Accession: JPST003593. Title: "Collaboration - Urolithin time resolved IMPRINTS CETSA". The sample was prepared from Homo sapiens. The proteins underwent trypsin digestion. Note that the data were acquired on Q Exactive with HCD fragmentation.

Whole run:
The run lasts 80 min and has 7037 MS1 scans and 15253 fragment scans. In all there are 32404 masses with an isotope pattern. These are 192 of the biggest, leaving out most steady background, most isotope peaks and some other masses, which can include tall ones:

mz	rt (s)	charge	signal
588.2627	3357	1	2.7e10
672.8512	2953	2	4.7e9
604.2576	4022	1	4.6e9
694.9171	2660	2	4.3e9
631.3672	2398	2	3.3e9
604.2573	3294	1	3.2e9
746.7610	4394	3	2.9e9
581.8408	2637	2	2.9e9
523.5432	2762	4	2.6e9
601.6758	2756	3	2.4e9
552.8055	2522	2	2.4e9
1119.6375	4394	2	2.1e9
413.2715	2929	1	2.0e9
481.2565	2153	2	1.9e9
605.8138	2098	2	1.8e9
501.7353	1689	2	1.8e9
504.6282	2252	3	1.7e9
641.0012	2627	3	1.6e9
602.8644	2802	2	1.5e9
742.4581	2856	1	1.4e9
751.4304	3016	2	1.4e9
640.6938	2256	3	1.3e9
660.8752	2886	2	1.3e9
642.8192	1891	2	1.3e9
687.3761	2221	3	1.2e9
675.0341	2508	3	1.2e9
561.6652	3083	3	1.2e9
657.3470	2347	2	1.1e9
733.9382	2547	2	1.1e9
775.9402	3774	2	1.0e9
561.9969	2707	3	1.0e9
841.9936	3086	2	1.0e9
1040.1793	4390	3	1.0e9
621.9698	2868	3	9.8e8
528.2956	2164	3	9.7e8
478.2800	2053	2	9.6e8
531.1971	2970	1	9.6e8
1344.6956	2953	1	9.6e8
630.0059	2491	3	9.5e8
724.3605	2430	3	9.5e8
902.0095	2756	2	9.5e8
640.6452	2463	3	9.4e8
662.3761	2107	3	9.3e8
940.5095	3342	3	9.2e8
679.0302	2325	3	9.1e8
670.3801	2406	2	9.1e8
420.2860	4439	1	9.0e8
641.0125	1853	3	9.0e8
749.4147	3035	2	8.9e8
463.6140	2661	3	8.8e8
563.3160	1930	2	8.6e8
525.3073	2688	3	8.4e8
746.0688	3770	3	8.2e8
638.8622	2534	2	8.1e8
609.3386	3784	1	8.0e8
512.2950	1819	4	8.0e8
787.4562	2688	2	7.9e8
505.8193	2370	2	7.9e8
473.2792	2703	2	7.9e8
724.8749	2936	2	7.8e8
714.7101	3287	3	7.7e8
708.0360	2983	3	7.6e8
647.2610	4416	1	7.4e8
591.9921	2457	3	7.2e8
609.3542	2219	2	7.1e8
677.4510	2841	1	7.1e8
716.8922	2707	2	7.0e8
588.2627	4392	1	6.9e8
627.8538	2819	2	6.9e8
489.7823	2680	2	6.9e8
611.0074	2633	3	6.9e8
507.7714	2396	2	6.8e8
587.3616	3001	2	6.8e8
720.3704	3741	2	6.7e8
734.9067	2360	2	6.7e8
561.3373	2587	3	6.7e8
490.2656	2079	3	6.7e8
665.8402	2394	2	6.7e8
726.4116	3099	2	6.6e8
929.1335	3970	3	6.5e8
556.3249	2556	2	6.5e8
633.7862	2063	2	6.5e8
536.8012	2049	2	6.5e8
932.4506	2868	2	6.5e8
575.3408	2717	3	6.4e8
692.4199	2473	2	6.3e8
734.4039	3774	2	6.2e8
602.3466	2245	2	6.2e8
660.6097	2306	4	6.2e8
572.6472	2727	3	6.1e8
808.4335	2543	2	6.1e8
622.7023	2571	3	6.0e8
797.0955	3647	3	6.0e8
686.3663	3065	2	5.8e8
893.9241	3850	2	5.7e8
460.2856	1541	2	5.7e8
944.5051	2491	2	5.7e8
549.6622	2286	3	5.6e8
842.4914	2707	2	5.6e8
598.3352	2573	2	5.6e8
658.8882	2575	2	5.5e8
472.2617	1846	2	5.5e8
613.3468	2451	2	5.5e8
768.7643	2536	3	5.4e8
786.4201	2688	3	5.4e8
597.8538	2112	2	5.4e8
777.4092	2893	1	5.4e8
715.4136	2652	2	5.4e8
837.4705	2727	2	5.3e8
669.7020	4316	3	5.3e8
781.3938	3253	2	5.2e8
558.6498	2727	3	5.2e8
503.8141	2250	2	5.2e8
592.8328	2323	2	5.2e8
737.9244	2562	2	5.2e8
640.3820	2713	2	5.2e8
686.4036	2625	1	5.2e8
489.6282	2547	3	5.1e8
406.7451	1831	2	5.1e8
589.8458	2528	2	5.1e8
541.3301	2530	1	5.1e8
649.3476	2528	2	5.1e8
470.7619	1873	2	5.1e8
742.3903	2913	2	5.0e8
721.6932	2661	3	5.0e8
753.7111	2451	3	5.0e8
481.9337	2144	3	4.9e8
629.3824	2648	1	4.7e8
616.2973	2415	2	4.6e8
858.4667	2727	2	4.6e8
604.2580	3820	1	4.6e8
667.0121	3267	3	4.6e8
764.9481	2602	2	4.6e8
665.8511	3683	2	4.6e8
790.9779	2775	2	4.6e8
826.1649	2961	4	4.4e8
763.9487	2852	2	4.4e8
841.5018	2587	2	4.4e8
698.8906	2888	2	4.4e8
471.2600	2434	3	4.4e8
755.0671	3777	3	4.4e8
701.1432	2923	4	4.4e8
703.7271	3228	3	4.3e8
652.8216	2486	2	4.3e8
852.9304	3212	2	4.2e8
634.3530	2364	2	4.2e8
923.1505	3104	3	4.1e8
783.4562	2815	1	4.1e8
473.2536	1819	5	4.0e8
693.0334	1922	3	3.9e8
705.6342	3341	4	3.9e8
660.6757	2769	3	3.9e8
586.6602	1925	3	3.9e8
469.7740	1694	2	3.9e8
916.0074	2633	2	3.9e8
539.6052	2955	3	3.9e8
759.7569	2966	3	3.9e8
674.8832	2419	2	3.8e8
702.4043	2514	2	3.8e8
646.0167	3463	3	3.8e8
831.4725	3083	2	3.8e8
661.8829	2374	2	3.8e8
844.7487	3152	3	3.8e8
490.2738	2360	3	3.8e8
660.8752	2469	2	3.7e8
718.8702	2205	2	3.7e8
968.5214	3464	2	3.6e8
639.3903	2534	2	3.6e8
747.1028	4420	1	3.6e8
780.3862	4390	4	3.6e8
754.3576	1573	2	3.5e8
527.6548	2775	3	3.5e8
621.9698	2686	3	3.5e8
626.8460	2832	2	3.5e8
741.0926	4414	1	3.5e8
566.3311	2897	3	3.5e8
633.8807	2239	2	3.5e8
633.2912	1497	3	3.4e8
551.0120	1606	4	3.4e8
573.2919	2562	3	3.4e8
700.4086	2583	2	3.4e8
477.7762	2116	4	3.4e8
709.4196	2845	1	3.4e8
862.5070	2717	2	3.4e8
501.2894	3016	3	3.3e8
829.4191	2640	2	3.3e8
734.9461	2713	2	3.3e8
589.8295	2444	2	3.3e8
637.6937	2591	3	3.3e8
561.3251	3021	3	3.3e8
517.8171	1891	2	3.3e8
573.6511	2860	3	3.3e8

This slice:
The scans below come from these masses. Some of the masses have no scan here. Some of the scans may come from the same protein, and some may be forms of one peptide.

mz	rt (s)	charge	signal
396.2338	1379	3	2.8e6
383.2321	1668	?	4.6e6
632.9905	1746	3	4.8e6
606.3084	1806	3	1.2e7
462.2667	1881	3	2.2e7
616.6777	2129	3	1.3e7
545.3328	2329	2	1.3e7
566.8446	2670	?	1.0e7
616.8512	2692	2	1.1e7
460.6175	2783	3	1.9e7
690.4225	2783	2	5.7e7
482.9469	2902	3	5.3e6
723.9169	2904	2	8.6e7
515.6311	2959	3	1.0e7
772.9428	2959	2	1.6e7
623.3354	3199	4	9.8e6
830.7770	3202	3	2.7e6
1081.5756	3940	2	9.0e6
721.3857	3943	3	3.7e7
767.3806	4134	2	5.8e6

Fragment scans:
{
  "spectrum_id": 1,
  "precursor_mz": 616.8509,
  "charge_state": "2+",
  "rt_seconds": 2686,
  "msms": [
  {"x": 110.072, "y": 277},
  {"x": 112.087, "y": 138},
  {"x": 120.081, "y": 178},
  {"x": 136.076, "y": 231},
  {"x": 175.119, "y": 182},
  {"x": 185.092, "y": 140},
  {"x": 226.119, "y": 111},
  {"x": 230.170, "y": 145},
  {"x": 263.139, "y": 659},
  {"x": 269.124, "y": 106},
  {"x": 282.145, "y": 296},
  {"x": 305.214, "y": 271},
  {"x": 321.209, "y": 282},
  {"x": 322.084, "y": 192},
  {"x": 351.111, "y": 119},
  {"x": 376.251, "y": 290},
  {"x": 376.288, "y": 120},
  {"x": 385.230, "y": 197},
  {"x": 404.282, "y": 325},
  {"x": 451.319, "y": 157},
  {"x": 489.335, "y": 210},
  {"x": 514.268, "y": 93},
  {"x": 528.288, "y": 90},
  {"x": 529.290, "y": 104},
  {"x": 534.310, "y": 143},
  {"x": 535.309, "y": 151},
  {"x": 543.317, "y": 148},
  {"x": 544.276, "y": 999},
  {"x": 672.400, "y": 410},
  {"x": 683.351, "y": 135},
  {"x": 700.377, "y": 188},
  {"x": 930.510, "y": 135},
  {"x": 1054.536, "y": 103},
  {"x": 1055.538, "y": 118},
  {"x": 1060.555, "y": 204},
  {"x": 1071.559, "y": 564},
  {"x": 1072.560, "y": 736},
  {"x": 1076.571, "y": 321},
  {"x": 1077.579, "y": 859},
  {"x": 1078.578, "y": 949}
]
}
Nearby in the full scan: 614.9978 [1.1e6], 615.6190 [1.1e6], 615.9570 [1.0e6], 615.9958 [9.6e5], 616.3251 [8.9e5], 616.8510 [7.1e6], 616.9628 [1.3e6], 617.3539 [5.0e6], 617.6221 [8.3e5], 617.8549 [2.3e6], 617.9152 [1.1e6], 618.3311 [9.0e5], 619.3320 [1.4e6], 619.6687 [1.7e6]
Peptide call: [TMTpro]-VERPPSPF
Reliability: 98%
Ion assignments: 263.139: y2, 544.276: y5, 700.377: y6, 404.282: b1, 534.310: b7^2, 683.351: y6-17, 672.400: b3-17, 385.230: b4-17^2, 376.288: a1, 282.145: int PPS, 112.087: Imm-R-17, 120.081: Imm-F, 305.214: intact tag

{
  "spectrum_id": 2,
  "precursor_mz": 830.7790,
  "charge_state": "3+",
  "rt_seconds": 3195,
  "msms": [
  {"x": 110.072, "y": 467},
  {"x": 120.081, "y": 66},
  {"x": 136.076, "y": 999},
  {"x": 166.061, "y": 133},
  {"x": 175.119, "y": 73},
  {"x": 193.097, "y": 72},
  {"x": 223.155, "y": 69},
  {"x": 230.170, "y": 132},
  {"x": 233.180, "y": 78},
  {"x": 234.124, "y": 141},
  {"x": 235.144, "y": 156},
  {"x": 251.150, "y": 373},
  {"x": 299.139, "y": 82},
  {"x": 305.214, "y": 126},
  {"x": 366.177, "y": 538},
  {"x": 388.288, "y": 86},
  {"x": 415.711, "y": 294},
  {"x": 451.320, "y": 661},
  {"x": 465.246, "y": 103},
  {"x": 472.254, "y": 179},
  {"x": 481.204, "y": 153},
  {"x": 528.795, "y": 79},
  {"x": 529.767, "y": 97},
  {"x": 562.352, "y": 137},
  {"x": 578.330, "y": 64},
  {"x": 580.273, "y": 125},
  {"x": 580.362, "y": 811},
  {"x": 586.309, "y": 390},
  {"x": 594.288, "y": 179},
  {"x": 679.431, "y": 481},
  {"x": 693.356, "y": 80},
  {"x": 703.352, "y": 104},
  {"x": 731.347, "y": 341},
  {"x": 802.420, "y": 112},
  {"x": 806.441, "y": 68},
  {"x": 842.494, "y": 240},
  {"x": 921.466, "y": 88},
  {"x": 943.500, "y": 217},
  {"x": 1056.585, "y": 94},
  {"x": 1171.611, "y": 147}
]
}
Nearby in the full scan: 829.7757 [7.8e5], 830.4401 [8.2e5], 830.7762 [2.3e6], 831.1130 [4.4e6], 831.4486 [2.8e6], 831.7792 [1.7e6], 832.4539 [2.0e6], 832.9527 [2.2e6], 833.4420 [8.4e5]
Peptide call: LHDVEHVLIDVGTGYYVEK[TMTpro]
Reliability: 99%
Ion assignments: 451.320: y1, 580.362: y2, 679.431: y3, 842.494: y4, 251.150: b2, 366.177: b3, 465.246: b4, 594.288: b5, 731.347: b6, 415.711: b7^2, 943.500: b8, 472.254: b8^2, 1056.585: b9, 528.795: b9^2, 1171.611: b10, 586.309: b10^2, 562.352: y2-18, 223.155: a2, 703.352: a6, 481.204: int HDVE, 110.072: Imm-H, 136.076: Imm-Y, 305.214: intact tag

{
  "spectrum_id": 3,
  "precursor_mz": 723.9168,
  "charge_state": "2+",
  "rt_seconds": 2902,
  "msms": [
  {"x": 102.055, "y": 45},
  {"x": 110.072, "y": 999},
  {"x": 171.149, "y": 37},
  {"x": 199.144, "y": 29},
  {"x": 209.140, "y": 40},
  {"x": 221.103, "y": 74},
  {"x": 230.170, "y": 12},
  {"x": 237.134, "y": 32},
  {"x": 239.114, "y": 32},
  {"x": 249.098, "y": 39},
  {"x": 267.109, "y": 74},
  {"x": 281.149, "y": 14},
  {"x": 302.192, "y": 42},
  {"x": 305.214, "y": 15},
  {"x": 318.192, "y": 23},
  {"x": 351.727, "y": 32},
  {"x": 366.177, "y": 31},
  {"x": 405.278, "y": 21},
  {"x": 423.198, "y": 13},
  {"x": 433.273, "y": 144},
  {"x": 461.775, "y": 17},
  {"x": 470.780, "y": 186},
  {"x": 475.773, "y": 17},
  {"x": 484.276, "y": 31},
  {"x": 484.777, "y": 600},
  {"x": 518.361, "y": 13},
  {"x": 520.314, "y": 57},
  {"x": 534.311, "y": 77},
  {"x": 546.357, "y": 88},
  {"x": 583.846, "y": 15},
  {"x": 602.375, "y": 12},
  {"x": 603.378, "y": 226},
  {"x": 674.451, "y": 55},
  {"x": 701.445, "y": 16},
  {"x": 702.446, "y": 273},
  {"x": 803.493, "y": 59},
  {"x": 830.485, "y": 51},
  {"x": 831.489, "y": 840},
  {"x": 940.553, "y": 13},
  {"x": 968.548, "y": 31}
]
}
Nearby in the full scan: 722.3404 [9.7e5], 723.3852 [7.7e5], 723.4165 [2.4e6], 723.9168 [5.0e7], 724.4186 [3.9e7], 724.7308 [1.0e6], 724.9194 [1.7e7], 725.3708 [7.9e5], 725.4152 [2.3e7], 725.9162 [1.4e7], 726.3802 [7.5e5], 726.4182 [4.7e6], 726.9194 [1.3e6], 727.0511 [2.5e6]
Peptide call: [TMTpro]-QIGVEHVVVY
Reliability: 99%
Ion assignments: 281.149: y2, 433.273: b1, 546.357: b2, 603.378: b3, 702.446: b4, 831.489: b5, 968.548: b6, 484.777: b6^2, 534.311: b7^2, 583.846: b8^2, 475.773: b6-18^2, 405.278: a1, 518.361: a2, 674.451: a4, 803.493: a5, 940.553: a6, 171.149: int VV-28, 199.144: int VV, 209.140: int HV-28, 237.134: int HV, 239.114: int EH-28, 249.098: int EH-18, 267.109: int EH, 366.177: int VEH, 423.198: int GVEH, 102.055: Imm-E, 110.072: Imm-H, 305.214: intact tag

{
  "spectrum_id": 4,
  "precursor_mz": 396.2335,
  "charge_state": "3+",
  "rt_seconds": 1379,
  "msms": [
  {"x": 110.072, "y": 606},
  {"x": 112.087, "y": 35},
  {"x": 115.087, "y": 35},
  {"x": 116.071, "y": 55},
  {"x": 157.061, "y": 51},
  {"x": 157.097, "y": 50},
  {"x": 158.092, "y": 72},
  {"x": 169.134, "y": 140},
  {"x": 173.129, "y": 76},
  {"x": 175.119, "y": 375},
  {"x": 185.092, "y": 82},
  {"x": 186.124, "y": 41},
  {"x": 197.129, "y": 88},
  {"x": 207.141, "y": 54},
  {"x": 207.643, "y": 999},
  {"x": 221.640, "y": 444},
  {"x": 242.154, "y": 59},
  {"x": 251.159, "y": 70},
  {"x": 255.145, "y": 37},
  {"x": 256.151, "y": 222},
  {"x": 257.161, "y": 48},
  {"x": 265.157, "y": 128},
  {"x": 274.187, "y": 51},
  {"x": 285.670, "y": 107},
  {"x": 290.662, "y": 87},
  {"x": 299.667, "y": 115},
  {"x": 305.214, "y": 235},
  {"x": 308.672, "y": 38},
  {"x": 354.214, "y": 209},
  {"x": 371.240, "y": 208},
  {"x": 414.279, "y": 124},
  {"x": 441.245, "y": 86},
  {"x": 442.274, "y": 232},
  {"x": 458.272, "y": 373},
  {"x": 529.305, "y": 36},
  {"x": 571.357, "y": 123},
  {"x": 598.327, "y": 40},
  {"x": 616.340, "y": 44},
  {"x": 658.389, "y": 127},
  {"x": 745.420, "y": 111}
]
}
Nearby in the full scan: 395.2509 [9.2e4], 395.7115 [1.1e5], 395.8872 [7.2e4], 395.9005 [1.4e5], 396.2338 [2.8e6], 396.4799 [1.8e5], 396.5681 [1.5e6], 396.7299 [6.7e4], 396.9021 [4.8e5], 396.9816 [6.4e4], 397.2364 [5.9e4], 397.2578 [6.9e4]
Peptide call: [TMTpro]-HSSISPVR
Reliability: 99%
Ion assignments: 175.119: y1, 274.187: y2, 371.240: y3, 186.124: y3^2, 458.272: y4, 571.357: y5, 658.389: y6, 745.420: y7, 442.274: b1, 221.640: b1^2, 529.305: b2, 265.157: b2^2, 616.340: b3, 308.672: b3^2, 158.092: y1-17, 257.161: y2-17, 354.214: y3-17, 441.245: y4-17, 256.151: b2-18^2, 598.327: b3-18, 299.667: b3-18^2, 414.279: a1, 157.097: int SP-28, 169.134: int PV-28, 185.092: int SP, 197.129: int PV, 110.072: Imm-H, 112.087: Imm-R-17, 305.214: intact tag

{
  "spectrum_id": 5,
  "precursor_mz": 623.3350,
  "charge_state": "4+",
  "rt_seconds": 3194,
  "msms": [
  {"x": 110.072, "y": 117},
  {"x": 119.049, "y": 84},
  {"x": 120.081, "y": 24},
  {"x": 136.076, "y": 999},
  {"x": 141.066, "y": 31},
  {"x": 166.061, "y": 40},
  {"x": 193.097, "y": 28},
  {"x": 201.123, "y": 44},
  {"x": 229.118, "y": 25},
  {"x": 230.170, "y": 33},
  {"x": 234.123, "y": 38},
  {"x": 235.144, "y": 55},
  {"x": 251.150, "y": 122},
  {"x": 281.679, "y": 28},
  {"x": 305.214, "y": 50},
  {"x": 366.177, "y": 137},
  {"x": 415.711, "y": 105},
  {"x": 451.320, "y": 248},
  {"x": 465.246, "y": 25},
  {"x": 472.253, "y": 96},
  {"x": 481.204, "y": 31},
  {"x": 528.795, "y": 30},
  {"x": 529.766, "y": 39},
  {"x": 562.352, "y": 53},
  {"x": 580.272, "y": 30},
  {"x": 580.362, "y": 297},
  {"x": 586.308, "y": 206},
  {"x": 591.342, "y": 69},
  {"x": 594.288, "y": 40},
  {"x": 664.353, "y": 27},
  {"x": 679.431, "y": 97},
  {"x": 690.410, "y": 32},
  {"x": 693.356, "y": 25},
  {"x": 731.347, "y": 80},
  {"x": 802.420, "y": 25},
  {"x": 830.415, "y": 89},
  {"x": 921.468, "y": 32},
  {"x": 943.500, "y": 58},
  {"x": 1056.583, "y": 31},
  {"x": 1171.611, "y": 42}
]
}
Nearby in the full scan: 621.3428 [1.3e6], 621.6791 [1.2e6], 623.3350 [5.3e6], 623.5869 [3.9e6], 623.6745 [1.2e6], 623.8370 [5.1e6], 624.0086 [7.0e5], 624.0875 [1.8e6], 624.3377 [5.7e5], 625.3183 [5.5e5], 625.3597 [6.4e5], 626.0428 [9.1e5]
Same neutral mass as scan 2, at another charge and at about the same time. Recurring here: that scan's b8^2, b9, b9^2, b10, b10^2, y1, y2 and y3.
Peptide call: LHDVEHVLIDVGTGYYVEK[TMTpro]
Reliability: 99%
Ion assignments: 451.320: y1, 580.362: y2, 679.431: y3, 251.150: b2, 366.177: b3, 465.246: b4, 594.288: b5, 731.347: b6, 830.415: b7, 415.711: b7^2, 943.500: b8, 472.253: b8^2, 1056.583: b9, 528.795: b9^2, 1171.611: b10, 586.308: b10^2, 664.353: b12^2, 562.352: y2-18, 281.679: y2-18^2, 802.420: a7, 201.123: int VE-28, 229.118: int VE, 481.204: int HDVE, 110.072: Imm-H, 136.076: Imm-Y, 305.214: intact tag

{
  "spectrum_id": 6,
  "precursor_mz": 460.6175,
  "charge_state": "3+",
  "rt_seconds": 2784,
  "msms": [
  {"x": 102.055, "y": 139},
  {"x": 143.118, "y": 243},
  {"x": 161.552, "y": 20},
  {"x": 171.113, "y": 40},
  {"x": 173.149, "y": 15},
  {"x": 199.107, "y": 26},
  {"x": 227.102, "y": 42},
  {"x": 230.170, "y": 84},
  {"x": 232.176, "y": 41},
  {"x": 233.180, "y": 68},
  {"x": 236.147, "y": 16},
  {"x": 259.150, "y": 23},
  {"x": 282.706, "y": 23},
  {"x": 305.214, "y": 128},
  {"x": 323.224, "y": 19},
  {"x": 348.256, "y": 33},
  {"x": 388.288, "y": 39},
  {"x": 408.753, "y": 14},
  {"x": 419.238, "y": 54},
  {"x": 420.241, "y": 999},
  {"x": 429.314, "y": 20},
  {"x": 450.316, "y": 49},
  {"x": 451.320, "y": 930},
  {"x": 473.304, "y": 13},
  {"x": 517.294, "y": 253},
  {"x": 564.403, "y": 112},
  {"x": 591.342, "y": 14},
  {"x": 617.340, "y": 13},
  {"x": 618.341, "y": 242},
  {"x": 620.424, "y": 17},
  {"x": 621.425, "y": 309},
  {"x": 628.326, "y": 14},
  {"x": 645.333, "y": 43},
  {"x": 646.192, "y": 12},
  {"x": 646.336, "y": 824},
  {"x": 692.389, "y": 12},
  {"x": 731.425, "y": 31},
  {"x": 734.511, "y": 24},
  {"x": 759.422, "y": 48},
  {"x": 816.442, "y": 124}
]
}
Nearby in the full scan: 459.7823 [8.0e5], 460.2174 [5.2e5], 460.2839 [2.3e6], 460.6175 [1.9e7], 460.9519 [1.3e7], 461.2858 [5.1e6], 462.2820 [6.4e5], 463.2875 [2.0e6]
Peptide call: [TMTpro]-DPELGLK[TMTpro]
Reliability: 99%
Ion assignments: 451.320: y1, 564.403: y2, 282.706: y2^2, 621.425: y3, 734.511: y4, 420.241: b1, 517.294: b2, 646.336: b3, 759.422: b4, 816.442: b5, 628.326: b3-18, 618.341: a3, 731.425: a4, 143.118: int LG-28, 171.113: int LG, 199.107: int PE-28, 227.102: int PE, 102.055: Imm-E, 305.214: intact tag

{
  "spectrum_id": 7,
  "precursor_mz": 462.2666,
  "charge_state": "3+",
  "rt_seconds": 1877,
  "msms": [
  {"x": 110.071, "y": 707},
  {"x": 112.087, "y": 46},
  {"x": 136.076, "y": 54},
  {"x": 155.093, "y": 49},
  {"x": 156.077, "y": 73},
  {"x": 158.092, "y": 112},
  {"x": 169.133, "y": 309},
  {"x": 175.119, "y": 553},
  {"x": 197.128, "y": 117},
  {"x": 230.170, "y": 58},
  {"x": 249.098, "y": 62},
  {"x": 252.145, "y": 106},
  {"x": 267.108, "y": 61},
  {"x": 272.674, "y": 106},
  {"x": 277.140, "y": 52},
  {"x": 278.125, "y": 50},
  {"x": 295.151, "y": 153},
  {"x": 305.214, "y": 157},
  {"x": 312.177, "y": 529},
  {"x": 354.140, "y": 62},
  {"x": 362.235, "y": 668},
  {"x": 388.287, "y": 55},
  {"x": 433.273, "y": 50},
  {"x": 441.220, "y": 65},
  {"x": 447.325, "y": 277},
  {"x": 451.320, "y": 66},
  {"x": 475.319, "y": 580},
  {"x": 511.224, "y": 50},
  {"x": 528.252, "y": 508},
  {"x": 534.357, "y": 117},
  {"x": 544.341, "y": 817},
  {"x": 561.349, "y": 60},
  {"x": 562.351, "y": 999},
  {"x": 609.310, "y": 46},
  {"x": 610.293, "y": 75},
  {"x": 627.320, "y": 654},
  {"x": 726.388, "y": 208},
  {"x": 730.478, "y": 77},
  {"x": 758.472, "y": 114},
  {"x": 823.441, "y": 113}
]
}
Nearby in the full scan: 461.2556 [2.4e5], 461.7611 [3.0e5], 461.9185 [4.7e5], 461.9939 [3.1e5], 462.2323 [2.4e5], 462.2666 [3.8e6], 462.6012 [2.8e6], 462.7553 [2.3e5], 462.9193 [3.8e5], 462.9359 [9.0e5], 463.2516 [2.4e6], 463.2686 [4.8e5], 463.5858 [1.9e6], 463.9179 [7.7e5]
Peptide call: [TMTpro]-GISPVVSEHR
Reliability: 99%
Ion assignments: 175.119: y1, 312.177: y2, 441.220: y3, 528.252: y4, 627.320: y5, 726.388: y6, 823.441: y7, 362.235: b1, 475.319: b2, 562.351: b3, 758.472: b5, 158.092: y1-17, 295.151: y2-17, 511.224: y4-17, 609.310: y5-18, 610.293: y5-17, 544.341: b3-18, 447.325: a2, 534.357: a3, 730.478: a5, 169.133: int PV-28, 197.128: int PV, 249.098: int EH-18, 267.108: int EH, 354.140: int SEH, 110.071: Imm-H, 112.087: Imm-R-17, 305.214: intact tag

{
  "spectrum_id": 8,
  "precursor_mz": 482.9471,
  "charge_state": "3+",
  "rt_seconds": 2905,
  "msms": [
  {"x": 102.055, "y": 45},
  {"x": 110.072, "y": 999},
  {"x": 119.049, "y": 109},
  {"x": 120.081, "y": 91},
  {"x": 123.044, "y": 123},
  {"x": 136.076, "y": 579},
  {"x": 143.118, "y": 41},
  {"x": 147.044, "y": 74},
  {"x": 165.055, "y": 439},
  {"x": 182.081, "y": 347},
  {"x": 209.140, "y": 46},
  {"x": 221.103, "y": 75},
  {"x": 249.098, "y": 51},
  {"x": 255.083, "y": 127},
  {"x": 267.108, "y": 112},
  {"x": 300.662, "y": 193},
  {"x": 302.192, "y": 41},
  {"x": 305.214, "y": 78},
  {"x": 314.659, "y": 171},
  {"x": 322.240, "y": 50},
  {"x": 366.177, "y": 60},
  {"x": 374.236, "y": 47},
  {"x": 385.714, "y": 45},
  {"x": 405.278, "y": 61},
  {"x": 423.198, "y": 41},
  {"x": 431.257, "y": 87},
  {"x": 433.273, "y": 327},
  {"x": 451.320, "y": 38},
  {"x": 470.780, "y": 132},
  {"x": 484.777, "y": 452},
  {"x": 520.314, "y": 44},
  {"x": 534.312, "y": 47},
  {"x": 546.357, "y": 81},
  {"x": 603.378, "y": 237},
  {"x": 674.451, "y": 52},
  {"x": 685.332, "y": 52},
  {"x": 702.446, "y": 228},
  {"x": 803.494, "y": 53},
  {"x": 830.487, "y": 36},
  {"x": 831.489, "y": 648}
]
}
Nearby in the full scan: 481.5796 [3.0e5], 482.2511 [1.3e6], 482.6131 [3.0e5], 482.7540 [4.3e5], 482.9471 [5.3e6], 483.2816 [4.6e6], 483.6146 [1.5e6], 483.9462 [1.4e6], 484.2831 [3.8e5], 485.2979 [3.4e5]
Same neutral mass as scan 3, at another charge and at about the same time. The peaks in common include scan 3's b1, b2, b3, b4, b5, b6^2 and b7^2.
Peptide call: [TMTpro]-QIGVEHVVVY
Reliability: 99%
Ion assignments: 182.081: y1, 433.273: b1, 546.357: b2, 603.378: b3, 702.446: b4, 831.489: b5, 484.777: b6^2, 534.312: b7^2, 405.278: a1, 674.451: a4, 803.494: a5, 249.098: int EH-18, 267.108: int EH, 366.177: int VEH, 423.198: int GVEH, 102.055: Imm-E, 110.072: Imm-H, 136.076: Imm-Y, 305.214: intact tag

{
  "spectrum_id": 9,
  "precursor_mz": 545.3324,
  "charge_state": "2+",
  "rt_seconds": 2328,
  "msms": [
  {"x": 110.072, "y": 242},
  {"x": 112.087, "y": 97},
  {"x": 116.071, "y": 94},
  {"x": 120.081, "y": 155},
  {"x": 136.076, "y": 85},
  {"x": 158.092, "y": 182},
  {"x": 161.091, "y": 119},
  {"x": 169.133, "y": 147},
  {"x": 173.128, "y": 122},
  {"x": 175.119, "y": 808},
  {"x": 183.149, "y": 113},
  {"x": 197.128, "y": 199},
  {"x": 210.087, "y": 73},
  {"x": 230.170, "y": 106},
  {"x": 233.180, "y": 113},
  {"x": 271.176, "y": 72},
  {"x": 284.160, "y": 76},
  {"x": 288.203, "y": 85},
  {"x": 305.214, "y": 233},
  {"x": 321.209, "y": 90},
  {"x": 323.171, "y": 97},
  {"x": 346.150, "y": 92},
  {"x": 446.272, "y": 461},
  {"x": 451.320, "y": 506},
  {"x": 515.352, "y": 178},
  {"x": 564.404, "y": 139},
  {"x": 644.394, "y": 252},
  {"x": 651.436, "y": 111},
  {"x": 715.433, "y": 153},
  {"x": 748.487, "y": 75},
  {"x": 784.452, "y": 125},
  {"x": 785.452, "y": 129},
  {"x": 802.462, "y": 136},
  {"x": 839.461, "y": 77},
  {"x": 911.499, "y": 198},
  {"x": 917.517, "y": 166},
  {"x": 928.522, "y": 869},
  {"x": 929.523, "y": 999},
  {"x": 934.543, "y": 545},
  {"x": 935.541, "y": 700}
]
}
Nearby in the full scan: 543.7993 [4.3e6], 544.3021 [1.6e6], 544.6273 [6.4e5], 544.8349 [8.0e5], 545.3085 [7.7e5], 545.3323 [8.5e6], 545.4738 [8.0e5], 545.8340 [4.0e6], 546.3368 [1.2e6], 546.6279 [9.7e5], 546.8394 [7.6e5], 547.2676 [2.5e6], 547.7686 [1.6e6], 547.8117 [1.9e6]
Peptide call: [TMTpro]-PIEASIR
Reliability: 98%
Ion assignments: 175.119: y1, 288.203: y2, 446.272: y4, 515.352: b2, 644.394: b3, 715.433: b4, 802.462: b5, 158.092: y1-17, 271.176: y2-17, 784.452: b5-18, 112.087: Imm-R-17, 305.214: intact tag

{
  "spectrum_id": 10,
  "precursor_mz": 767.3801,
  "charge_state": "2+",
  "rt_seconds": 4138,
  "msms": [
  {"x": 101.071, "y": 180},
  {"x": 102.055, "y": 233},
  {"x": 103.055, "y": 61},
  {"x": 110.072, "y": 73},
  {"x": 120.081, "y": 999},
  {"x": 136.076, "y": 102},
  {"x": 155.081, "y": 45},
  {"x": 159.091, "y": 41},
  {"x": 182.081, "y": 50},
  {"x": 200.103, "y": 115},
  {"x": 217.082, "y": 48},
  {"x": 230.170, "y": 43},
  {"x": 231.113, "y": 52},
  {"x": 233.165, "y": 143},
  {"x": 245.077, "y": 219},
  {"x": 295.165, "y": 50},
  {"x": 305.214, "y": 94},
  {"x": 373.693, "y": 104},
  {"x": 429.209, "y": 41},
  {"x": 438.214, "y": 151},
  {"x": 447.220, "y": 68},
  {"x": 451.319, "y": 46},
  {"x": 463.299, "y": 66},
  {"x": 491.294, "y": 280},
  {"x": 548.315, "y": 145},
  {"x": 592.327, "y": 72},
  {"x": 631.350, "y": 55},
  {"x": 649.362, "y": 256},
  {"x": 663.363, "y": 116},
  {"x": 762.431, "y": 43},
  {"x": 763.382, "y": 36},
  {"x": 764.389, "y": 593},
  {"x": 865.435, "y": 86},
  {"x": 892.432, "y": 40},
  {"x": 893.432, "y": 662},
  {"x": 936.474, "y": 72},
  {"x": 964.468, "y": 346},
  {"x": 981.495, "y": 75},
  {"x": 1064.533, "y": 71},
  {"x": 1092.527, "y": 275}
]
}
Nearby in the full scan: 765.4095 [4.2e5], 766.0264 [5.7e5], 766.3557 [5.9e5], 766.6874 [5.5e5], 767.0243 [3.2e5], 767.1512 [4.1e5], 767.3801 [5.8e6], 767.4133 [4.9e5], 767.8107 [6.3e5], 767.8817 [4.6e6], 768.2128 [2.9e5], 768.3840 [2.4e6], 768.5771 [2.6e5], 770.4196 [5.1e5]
Peptide call: [TMTpro]-WGTDEAQFIY
Reliability: 99%
Ion assignments: 182.081: y1, 295.165: y2, 491.294: b1, 548.315: b2, 649.362: b3, 764.389: b4, 893.432: b5, 964.468: b6, 1092.527: b7, 631.350: b3-18, 463.299: a1, 865.435: a5, 936.474: a6, 1064.533: a7, 200.103: int AQ, 217.082: int TD, 245.077: int DE, 101.071: Imm-Q, 102.055: Imm-E, 120.081: Imm-F, 136.076: Imm-Y, 159.091: Imm-W, 305.214: intact tag

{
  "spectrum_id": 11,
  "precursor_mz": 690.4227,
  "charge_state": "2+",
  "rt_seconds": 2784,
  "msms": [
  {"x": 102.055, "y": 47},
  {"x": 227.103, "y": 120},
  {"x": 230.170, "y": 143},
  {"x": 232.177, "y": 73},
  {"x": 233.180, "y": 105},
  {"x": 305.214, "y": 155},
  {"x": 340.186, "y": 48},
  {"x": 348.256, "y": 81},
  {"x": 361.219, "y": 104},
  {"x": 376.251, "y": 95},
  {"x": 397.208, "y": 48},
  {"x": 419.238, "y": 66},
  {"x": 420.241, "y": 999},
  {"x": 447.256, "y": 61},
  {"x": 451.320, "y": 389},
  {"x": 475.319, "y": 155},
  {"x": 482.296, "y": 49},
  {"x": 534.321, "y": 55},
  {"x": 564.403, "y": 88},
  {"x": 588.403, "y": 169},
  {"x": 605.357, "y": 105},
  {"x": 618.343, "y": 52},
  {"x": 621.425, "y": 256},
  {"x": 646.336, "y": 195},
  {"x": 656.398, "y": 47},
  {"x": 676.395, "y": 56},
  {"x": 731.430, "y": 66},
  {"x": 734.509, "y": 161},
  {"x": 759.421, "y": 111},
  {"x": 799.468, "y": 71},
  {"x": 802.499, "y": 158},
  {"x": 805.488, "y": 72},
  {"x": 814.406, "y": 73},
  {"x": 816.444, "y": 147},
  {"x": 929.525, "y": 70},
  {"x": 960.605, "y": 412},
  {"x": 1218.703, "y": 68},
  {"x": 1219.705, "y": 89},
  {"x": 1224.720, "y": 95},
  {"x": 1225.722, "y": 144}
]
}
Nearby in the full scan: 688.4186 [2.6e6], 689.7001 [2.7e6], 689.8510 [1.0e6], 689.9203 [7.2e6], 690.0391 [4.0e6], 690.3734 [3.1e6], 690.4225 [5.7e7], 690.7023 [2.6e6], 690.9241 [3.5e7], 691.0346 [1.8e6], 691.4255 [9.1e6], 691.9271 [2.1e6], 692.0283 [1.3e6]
The same neutral mass as scan 6, at another charge and at about the same time. Shared peaks include that scan's b1, b3, b4, b5, y1, y2, y3 and y4.
Peptide call: [TMTpro]-DPELGLK[TMTpro]
Reliability: 99%
Ion assignments: 451.320: y1, 564.403: y2, 621.425: y3, 734.509: y4, 960.605: y6, 420.241: b1, 646.336: b3, 759.421: b4, 816.444: b5, 929.525: b6, 618.343: a3, 731.430: a4, 227.103: int PE, 340.186: int PEL, 397.208: int PELG, 102.055: Imm-E, 305.214: intact tag

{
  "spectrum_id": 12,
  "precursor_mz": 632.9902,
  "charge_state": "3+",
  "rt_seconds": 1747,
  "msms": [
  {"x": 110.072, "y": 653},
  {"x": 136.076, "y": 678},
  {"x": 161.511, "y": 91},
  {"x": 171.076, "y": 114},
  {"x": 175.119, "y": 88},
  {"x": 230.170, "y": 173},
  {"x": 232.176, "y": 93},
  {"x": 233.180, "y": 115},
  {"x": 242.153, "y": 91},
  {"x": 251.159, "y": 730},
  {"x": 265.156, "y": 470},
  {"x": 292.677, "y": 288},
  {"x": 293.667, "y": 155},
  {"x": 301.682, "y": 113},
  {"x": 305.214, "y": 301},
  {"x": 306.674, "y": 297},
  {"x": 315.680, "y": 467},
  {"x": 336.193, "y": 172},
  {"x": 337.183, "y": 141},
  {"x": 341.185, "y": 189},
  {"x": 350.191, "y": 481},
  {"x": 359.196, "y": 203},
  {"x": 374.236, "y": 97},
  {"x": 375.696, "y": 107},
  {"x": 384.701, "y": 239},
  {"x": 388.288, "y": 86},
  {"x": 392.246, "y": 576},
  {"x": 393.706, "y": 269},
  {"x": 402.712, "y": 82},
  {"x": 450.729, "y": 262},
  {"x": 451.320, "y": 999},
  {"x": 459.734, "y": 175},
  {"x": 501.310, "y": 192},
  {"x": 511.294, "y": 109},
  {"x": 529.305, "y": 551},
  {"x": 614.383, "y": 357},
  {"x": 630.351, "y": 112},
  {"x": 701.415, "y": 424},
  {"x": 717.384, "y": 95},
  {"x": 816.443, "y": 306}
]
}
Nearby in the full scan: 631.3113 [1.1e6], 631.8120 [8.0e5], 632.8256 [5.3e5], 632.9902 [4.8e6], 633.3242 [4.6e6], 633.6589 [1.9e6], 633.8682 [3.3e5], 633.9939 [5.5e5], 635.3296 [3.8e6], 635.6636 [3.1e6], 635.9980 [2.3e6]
Peptide call: [TMTpro]-SHTSSNYDSYK[TMTpro]
Reliability: 99%
Ion assignments: 451.320: y1, 614.383: y2, 701.415: y3, 816.443: y4, 392.246: b1, 529.305: b2, 265.156: b2^2, 630.351: b3, 315.680: b3^2, 717.384: b4, 359.196: b4^2, 402.712: b5^2, 459.734: b6^2, 511.294: b2-18, 306.674: b3-18^2, 350.191: b4-18^2, 393.706: b5-18^2, 450.729: b6-18^2, 501.310: a2, 110.072: Imm-H, 136.076: Imm-Y, 305.214: intact tag

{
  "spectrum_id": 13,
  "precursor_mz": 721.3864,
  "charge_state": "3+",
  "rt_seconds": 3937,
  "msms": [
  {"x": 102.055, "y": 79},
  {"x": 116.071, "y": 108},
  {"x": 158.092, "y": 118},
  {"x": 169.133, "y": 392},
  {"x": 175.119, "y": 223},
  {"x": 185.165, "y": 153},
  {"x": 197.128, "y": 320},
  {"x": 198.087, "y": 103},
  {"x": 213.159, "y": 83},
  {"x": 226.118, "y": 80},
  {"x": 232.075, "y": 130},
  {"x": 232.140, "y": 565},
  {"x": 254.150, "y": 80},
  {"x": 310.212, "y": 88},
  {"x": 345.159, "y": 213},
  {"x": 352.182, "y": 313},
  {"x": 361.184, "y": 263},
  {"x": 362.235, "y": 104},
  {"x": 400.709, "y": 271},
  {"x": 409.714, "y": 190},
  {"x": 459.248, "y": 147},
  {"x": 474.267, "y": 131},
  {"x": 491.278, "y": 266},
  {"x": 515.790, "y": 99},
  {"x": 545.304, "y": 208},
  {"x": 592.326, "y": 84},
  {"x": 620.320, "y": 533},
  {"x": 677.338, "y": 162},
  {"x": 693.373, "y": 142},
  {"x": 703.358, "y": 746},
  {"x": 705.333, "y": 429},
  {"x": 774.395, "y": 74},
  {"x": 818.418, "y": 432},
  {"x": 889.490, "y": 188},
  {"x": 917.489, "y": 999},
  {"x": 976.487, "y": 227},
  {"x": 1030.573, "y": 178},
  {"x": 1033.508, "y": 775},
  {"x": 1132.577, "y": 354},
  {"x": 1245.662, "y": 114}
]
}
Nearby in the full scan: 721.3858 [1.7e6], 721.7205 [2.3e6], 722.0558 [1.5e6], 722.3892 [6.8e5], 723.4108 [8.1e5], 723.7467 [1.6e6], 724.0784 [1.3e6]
Peptide call: [TMTpro]-GEETPVIVGSALC[Carbamidomethyl]ALEGR
Reliability: 99%
Ion assignments: 175.119: y1, 232.140: y2, 361.184: y3, 474.267: y4, 545.304: y5, 705.333: y6, 409.714: y7^2, 976.487: y9, 1033.508: y10, 1132.577: y11, 1245.662: y12, 362.235: b1, 491.278: b2, 620.320: b3, 818.418: b5, 917.489: b6, 1030.573: b7, 158.092: y1-17, 400.709: y7-18^2, 703.358: b4-18, 592.326: a3, 889.490: a6, 169.133: int PV-28, 185.165: int VI-28, 197.128: int PV, 213.159: int VI, 232.075: int C[Carbamidomethyl]A, 310.212: int PVI, 345.159: int ALC[Carbamidomethyl], 102.055: Imm-E

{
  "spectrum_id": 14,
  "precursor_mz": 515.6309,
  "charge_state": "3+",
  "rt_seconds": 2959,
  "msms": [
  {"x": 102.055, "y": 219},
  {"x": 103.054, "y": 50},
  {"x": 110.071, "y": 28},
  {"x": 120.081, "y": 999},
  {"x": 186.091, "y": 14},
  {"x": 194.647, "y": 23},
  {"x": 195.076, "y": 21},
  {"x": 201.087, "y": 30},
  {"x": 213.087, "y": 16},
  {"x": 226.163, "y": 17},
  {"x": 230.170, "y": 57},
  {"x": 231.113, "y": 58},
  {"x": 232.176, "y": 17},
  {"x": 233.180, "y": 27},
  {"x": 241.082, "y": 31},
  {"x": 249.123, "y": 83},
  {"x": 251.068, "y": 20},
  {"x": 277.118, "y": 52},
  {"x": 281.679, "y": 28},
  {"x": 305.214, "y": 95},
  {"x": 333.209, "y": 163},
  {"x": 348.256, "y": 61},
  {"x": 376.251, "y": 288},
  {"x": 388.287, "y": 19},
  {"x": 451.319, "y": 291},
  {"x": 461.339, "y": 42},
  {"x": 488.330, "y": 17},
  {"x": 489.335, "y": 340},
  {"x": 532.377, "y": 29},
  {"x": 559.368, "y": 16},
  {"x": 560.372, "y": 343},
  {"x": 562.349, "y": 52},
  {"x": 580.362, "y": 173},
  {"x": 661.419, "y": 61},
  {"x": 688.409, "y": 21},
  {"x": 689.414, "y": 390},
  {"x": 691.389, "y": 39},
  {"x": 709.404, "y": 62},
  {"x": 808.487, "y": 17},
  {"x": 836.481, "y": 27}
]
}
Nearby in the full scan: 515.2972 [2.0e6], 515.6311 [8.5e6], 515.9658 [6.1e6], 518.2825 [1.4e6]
Peptide call: [TMTpro]-ALAEFEEK[TMTpro]
Reliability: 99%
Ion assignments: 451.319: y1, 226.163: y1^2, 580.362: y2, 709.404: y3, 376.251: b1, 489.335: b2, 560.372: b3, 689.414: b4, 836.481: b5, 562.349: y2-18, 281.679: y2-18^2, 691.389: y3-18, 348.256: a1, 461.339: a2, 532.377: a3, 661.419: a4, 808.487: a5, 201.087: int AE, 249.123: int EF-28, 277.118: int EF, 102.055: Imm-E, 120.081: Imm-F, 305.214: intact tag

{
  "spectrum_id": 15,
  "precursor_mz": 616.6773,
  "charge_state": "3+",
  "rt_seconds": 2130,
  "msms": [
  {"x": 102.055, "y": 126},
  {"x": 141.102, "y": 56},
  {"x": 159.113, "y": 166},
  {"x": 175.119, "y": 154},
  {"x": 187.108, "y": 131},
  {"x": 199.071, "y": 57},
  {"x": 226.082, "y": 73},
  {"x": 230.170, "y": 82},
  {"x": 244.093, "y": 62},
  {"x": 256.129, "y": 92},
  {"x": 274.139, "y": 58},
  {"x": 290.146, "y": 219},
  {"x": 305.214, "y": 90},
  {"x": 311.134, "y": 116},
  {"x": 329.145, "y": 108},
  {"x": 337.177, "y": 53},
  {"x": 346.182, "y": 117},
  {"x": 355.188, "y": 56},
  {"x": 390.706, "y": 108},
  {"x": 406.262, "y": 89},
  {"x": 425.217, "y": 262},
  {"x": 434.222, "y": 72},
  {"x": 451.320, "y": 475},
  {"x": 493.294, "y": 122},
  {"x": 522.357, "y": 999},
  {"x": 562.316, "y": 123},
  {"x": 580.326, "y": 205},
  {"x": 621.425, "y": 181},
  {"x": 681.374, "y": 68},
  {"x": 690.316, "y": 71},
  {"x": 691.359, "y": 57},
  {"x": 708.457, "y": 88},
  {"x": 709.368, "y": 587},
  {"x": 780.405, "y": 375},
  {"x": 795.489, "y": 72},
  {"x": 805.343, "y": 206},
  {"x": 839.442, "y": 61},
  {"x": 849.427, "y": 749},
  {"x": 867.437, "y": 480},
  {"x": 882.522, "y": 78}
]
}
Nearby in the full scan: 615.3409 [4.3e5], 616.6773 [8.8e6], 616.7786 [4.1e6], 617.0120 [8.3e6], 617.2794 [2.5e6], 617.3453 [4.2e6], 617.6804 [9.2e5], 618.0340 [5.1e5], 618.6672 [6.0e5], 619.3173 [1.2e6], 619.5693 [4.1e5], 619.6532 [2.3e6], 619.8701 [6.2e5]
Peptide call: [TMTpro]-TSSEASVSSSVAK[TMTpro]
Reliability: 99%
Ion assignments: 451.320: y1, 522.357: y2, 621.425: y3, 708.457: y4, 795.489: y5, 882.522: y6, 406.262: b1, 493.294: b2, 580.326: b3, 709.368: b4, 780.405: b5, 867.437: b6, 562.316: b3-18, 691.359: b4-18, 849.427: b6-18, 681.374: a4, 839.442: a6, 159.113: int SV-28, 187.108: int SV, 256.129: int SVS-18, 274.139: int SVS, 102.055: Imm-E, 305.214: intact tag

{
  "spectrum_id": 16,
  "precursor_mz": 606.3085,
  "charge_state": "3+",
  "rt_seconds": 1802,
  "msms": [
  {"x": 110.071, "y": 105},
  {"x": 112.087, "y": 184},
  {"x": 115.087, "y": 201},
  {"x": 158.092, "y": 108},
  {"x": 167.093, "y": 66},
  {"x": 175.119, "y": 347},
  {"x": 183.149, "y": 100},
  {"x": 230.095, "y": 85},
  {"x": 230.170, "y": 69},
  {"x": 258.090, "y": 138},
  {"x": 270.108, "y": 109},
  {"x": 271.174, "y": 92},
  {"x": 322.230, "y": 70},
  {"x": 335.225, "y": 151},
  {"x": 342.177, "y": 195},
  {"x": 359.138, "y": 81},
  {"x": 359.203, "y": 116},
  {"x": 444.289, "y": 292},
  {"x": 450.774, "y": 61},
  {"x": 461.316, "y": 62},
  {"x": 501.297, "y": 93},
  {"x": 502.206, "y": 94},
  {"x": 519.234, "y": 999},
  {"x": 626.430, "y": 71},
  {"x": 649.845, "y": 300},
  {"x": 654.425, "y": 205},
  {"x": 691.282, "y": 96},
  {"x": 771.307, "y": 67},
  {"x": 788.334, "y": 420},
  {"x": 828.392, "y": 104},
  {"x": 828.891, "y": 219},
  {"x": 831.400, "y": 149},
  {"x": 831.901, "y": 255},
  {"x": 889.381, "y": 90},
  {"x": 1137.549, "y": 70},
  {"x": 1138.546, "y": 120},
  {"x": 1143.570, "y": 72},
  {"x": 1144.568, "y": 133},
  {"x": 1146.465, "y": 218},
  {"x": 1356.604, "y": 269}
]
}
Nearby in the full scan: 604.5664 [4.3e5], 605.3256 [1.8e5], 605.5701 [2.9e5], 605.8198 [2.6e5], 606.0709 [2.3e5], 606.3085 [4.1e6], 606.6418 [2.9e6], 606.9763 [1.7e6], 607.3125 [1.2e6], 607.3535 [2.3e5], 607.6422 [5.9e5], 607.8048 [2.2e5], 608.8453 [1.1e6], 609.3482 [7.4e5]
Peptide call: [TMTpro]-RPLPC[Carbamidomethyl]TPGDC[Carbamidomethyl]PSR
Reliability: 99%
Ion assignments: 175.119: y1, 359.203: y3, 519.234: y4, 691.282: y6, 788.334: y7, 889.381: y8, 1146.465: y10, 1356.604: y12, 461.316: b1, 649.845: b9^2, 158.092: y1-17, 342.177: y3-17, 502.206: y4-17, 771.307: y7-17, 271.174: b2-17^2, 654.425: b3-17, 230.095: int PC[Carbamidomethyl]-28, 258.090: int PC[Carbamidomethyl], 270.108: int PGD, 359.138: int PC[Carbamidomethyl]T, 112.087: Imm-R-17

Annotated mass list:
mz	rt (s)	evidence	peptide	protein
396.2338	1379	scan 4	[TMTpro]-HSSISPVR	CDK12
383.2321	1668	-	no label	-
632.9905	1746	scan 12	[TMTpro]-SHTSSNYDSYK[TMTpro]	CDK12
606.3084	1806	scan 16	[TMTpro]-RPLPC[Carbamidomethyl]TPGDC[Carbamidomethyl]PSR	CBL
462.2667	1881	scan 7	[TMTpro]-GISPVVSEHR	ATXN2
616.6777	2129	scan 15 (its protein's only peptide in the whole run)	[TMTpro]-TSSEASVSSSVAK[TMTpro]	CDKN2AIP (rests on one peptide)
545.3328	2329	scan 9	[TMTpro]-PIEASIR	ANXA6
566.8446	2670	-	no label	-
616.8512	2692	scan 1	[TMTpro]-VERPPSPF	CBL
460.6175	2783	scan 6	[TMTpro]-DPELGLK[TMTpro]	TUFM
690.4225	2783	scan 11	[TMTpro]-DPELGLK[TMTpro]	TUFM
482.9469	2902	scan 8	[TMTpro]-QIGVEHVVVY	TUFM
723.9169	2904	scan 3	[TMTpro]-QIGVEHVVVY	TUFM
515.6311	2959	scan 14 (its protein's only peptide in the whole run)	[TMTpro]-ALAEFEEK[TMTpro]	FAM133A (or a close relative) (rests on one peptide)
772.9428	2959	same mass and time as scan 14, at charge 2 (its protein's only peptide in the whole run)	[TMTpro]-ALAEFEEK[TMTpro]	FAM133A (or a close relative) (rests on one peptide)
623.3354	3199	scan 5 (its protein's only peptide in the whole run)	LHDVEHVLIDVGTGYYVEK[TMTpro]	PFDN5 (rests on one peptide)
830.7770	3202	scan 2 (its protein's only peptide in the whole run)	LHDVEHVLIDVGTGYYVEK[TMTpro]	PFDN5 (rests on one peptide)
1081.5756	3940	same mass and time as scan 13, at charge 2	[TMTpro]-GEETPVIVGSALC[Carbamidomethyl]ALEGR	TUFM
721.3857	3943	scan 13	[TMTpro]-GEETPVIVGSALC[Carbamidomethyl]ALEGR	TUFM
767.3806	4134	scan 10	[TMTpro]-WGTDEAQFIY	ANXA6

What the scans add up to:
- Scans 1 and 16: 2 peptides of E3 ubiquitin-protein ligase CBL (CBL, P22681). These scans cover residues 478-485 and 563-575 of its 906 residues.
- Scans 3, 6, 8, 11 and 13: 3 peptides of Elongation factor Tu, mitochondrial (TUFM, P49411). These scans cover residues 173-182 and 213-237 of its 455 residues.
- Scans 4 and 12: 2 peptides of Cyclin-dependent kinase 12 (CDK12, Q9NYV4). These scans cover residues 253-263 and 381-388 of its 1490 residues.
- Scans 9 and 10: 2 peptides of Annexin A6 (ANXA6, P08133). These scans cover residues 192-201 and 225-231 of its 673 residues.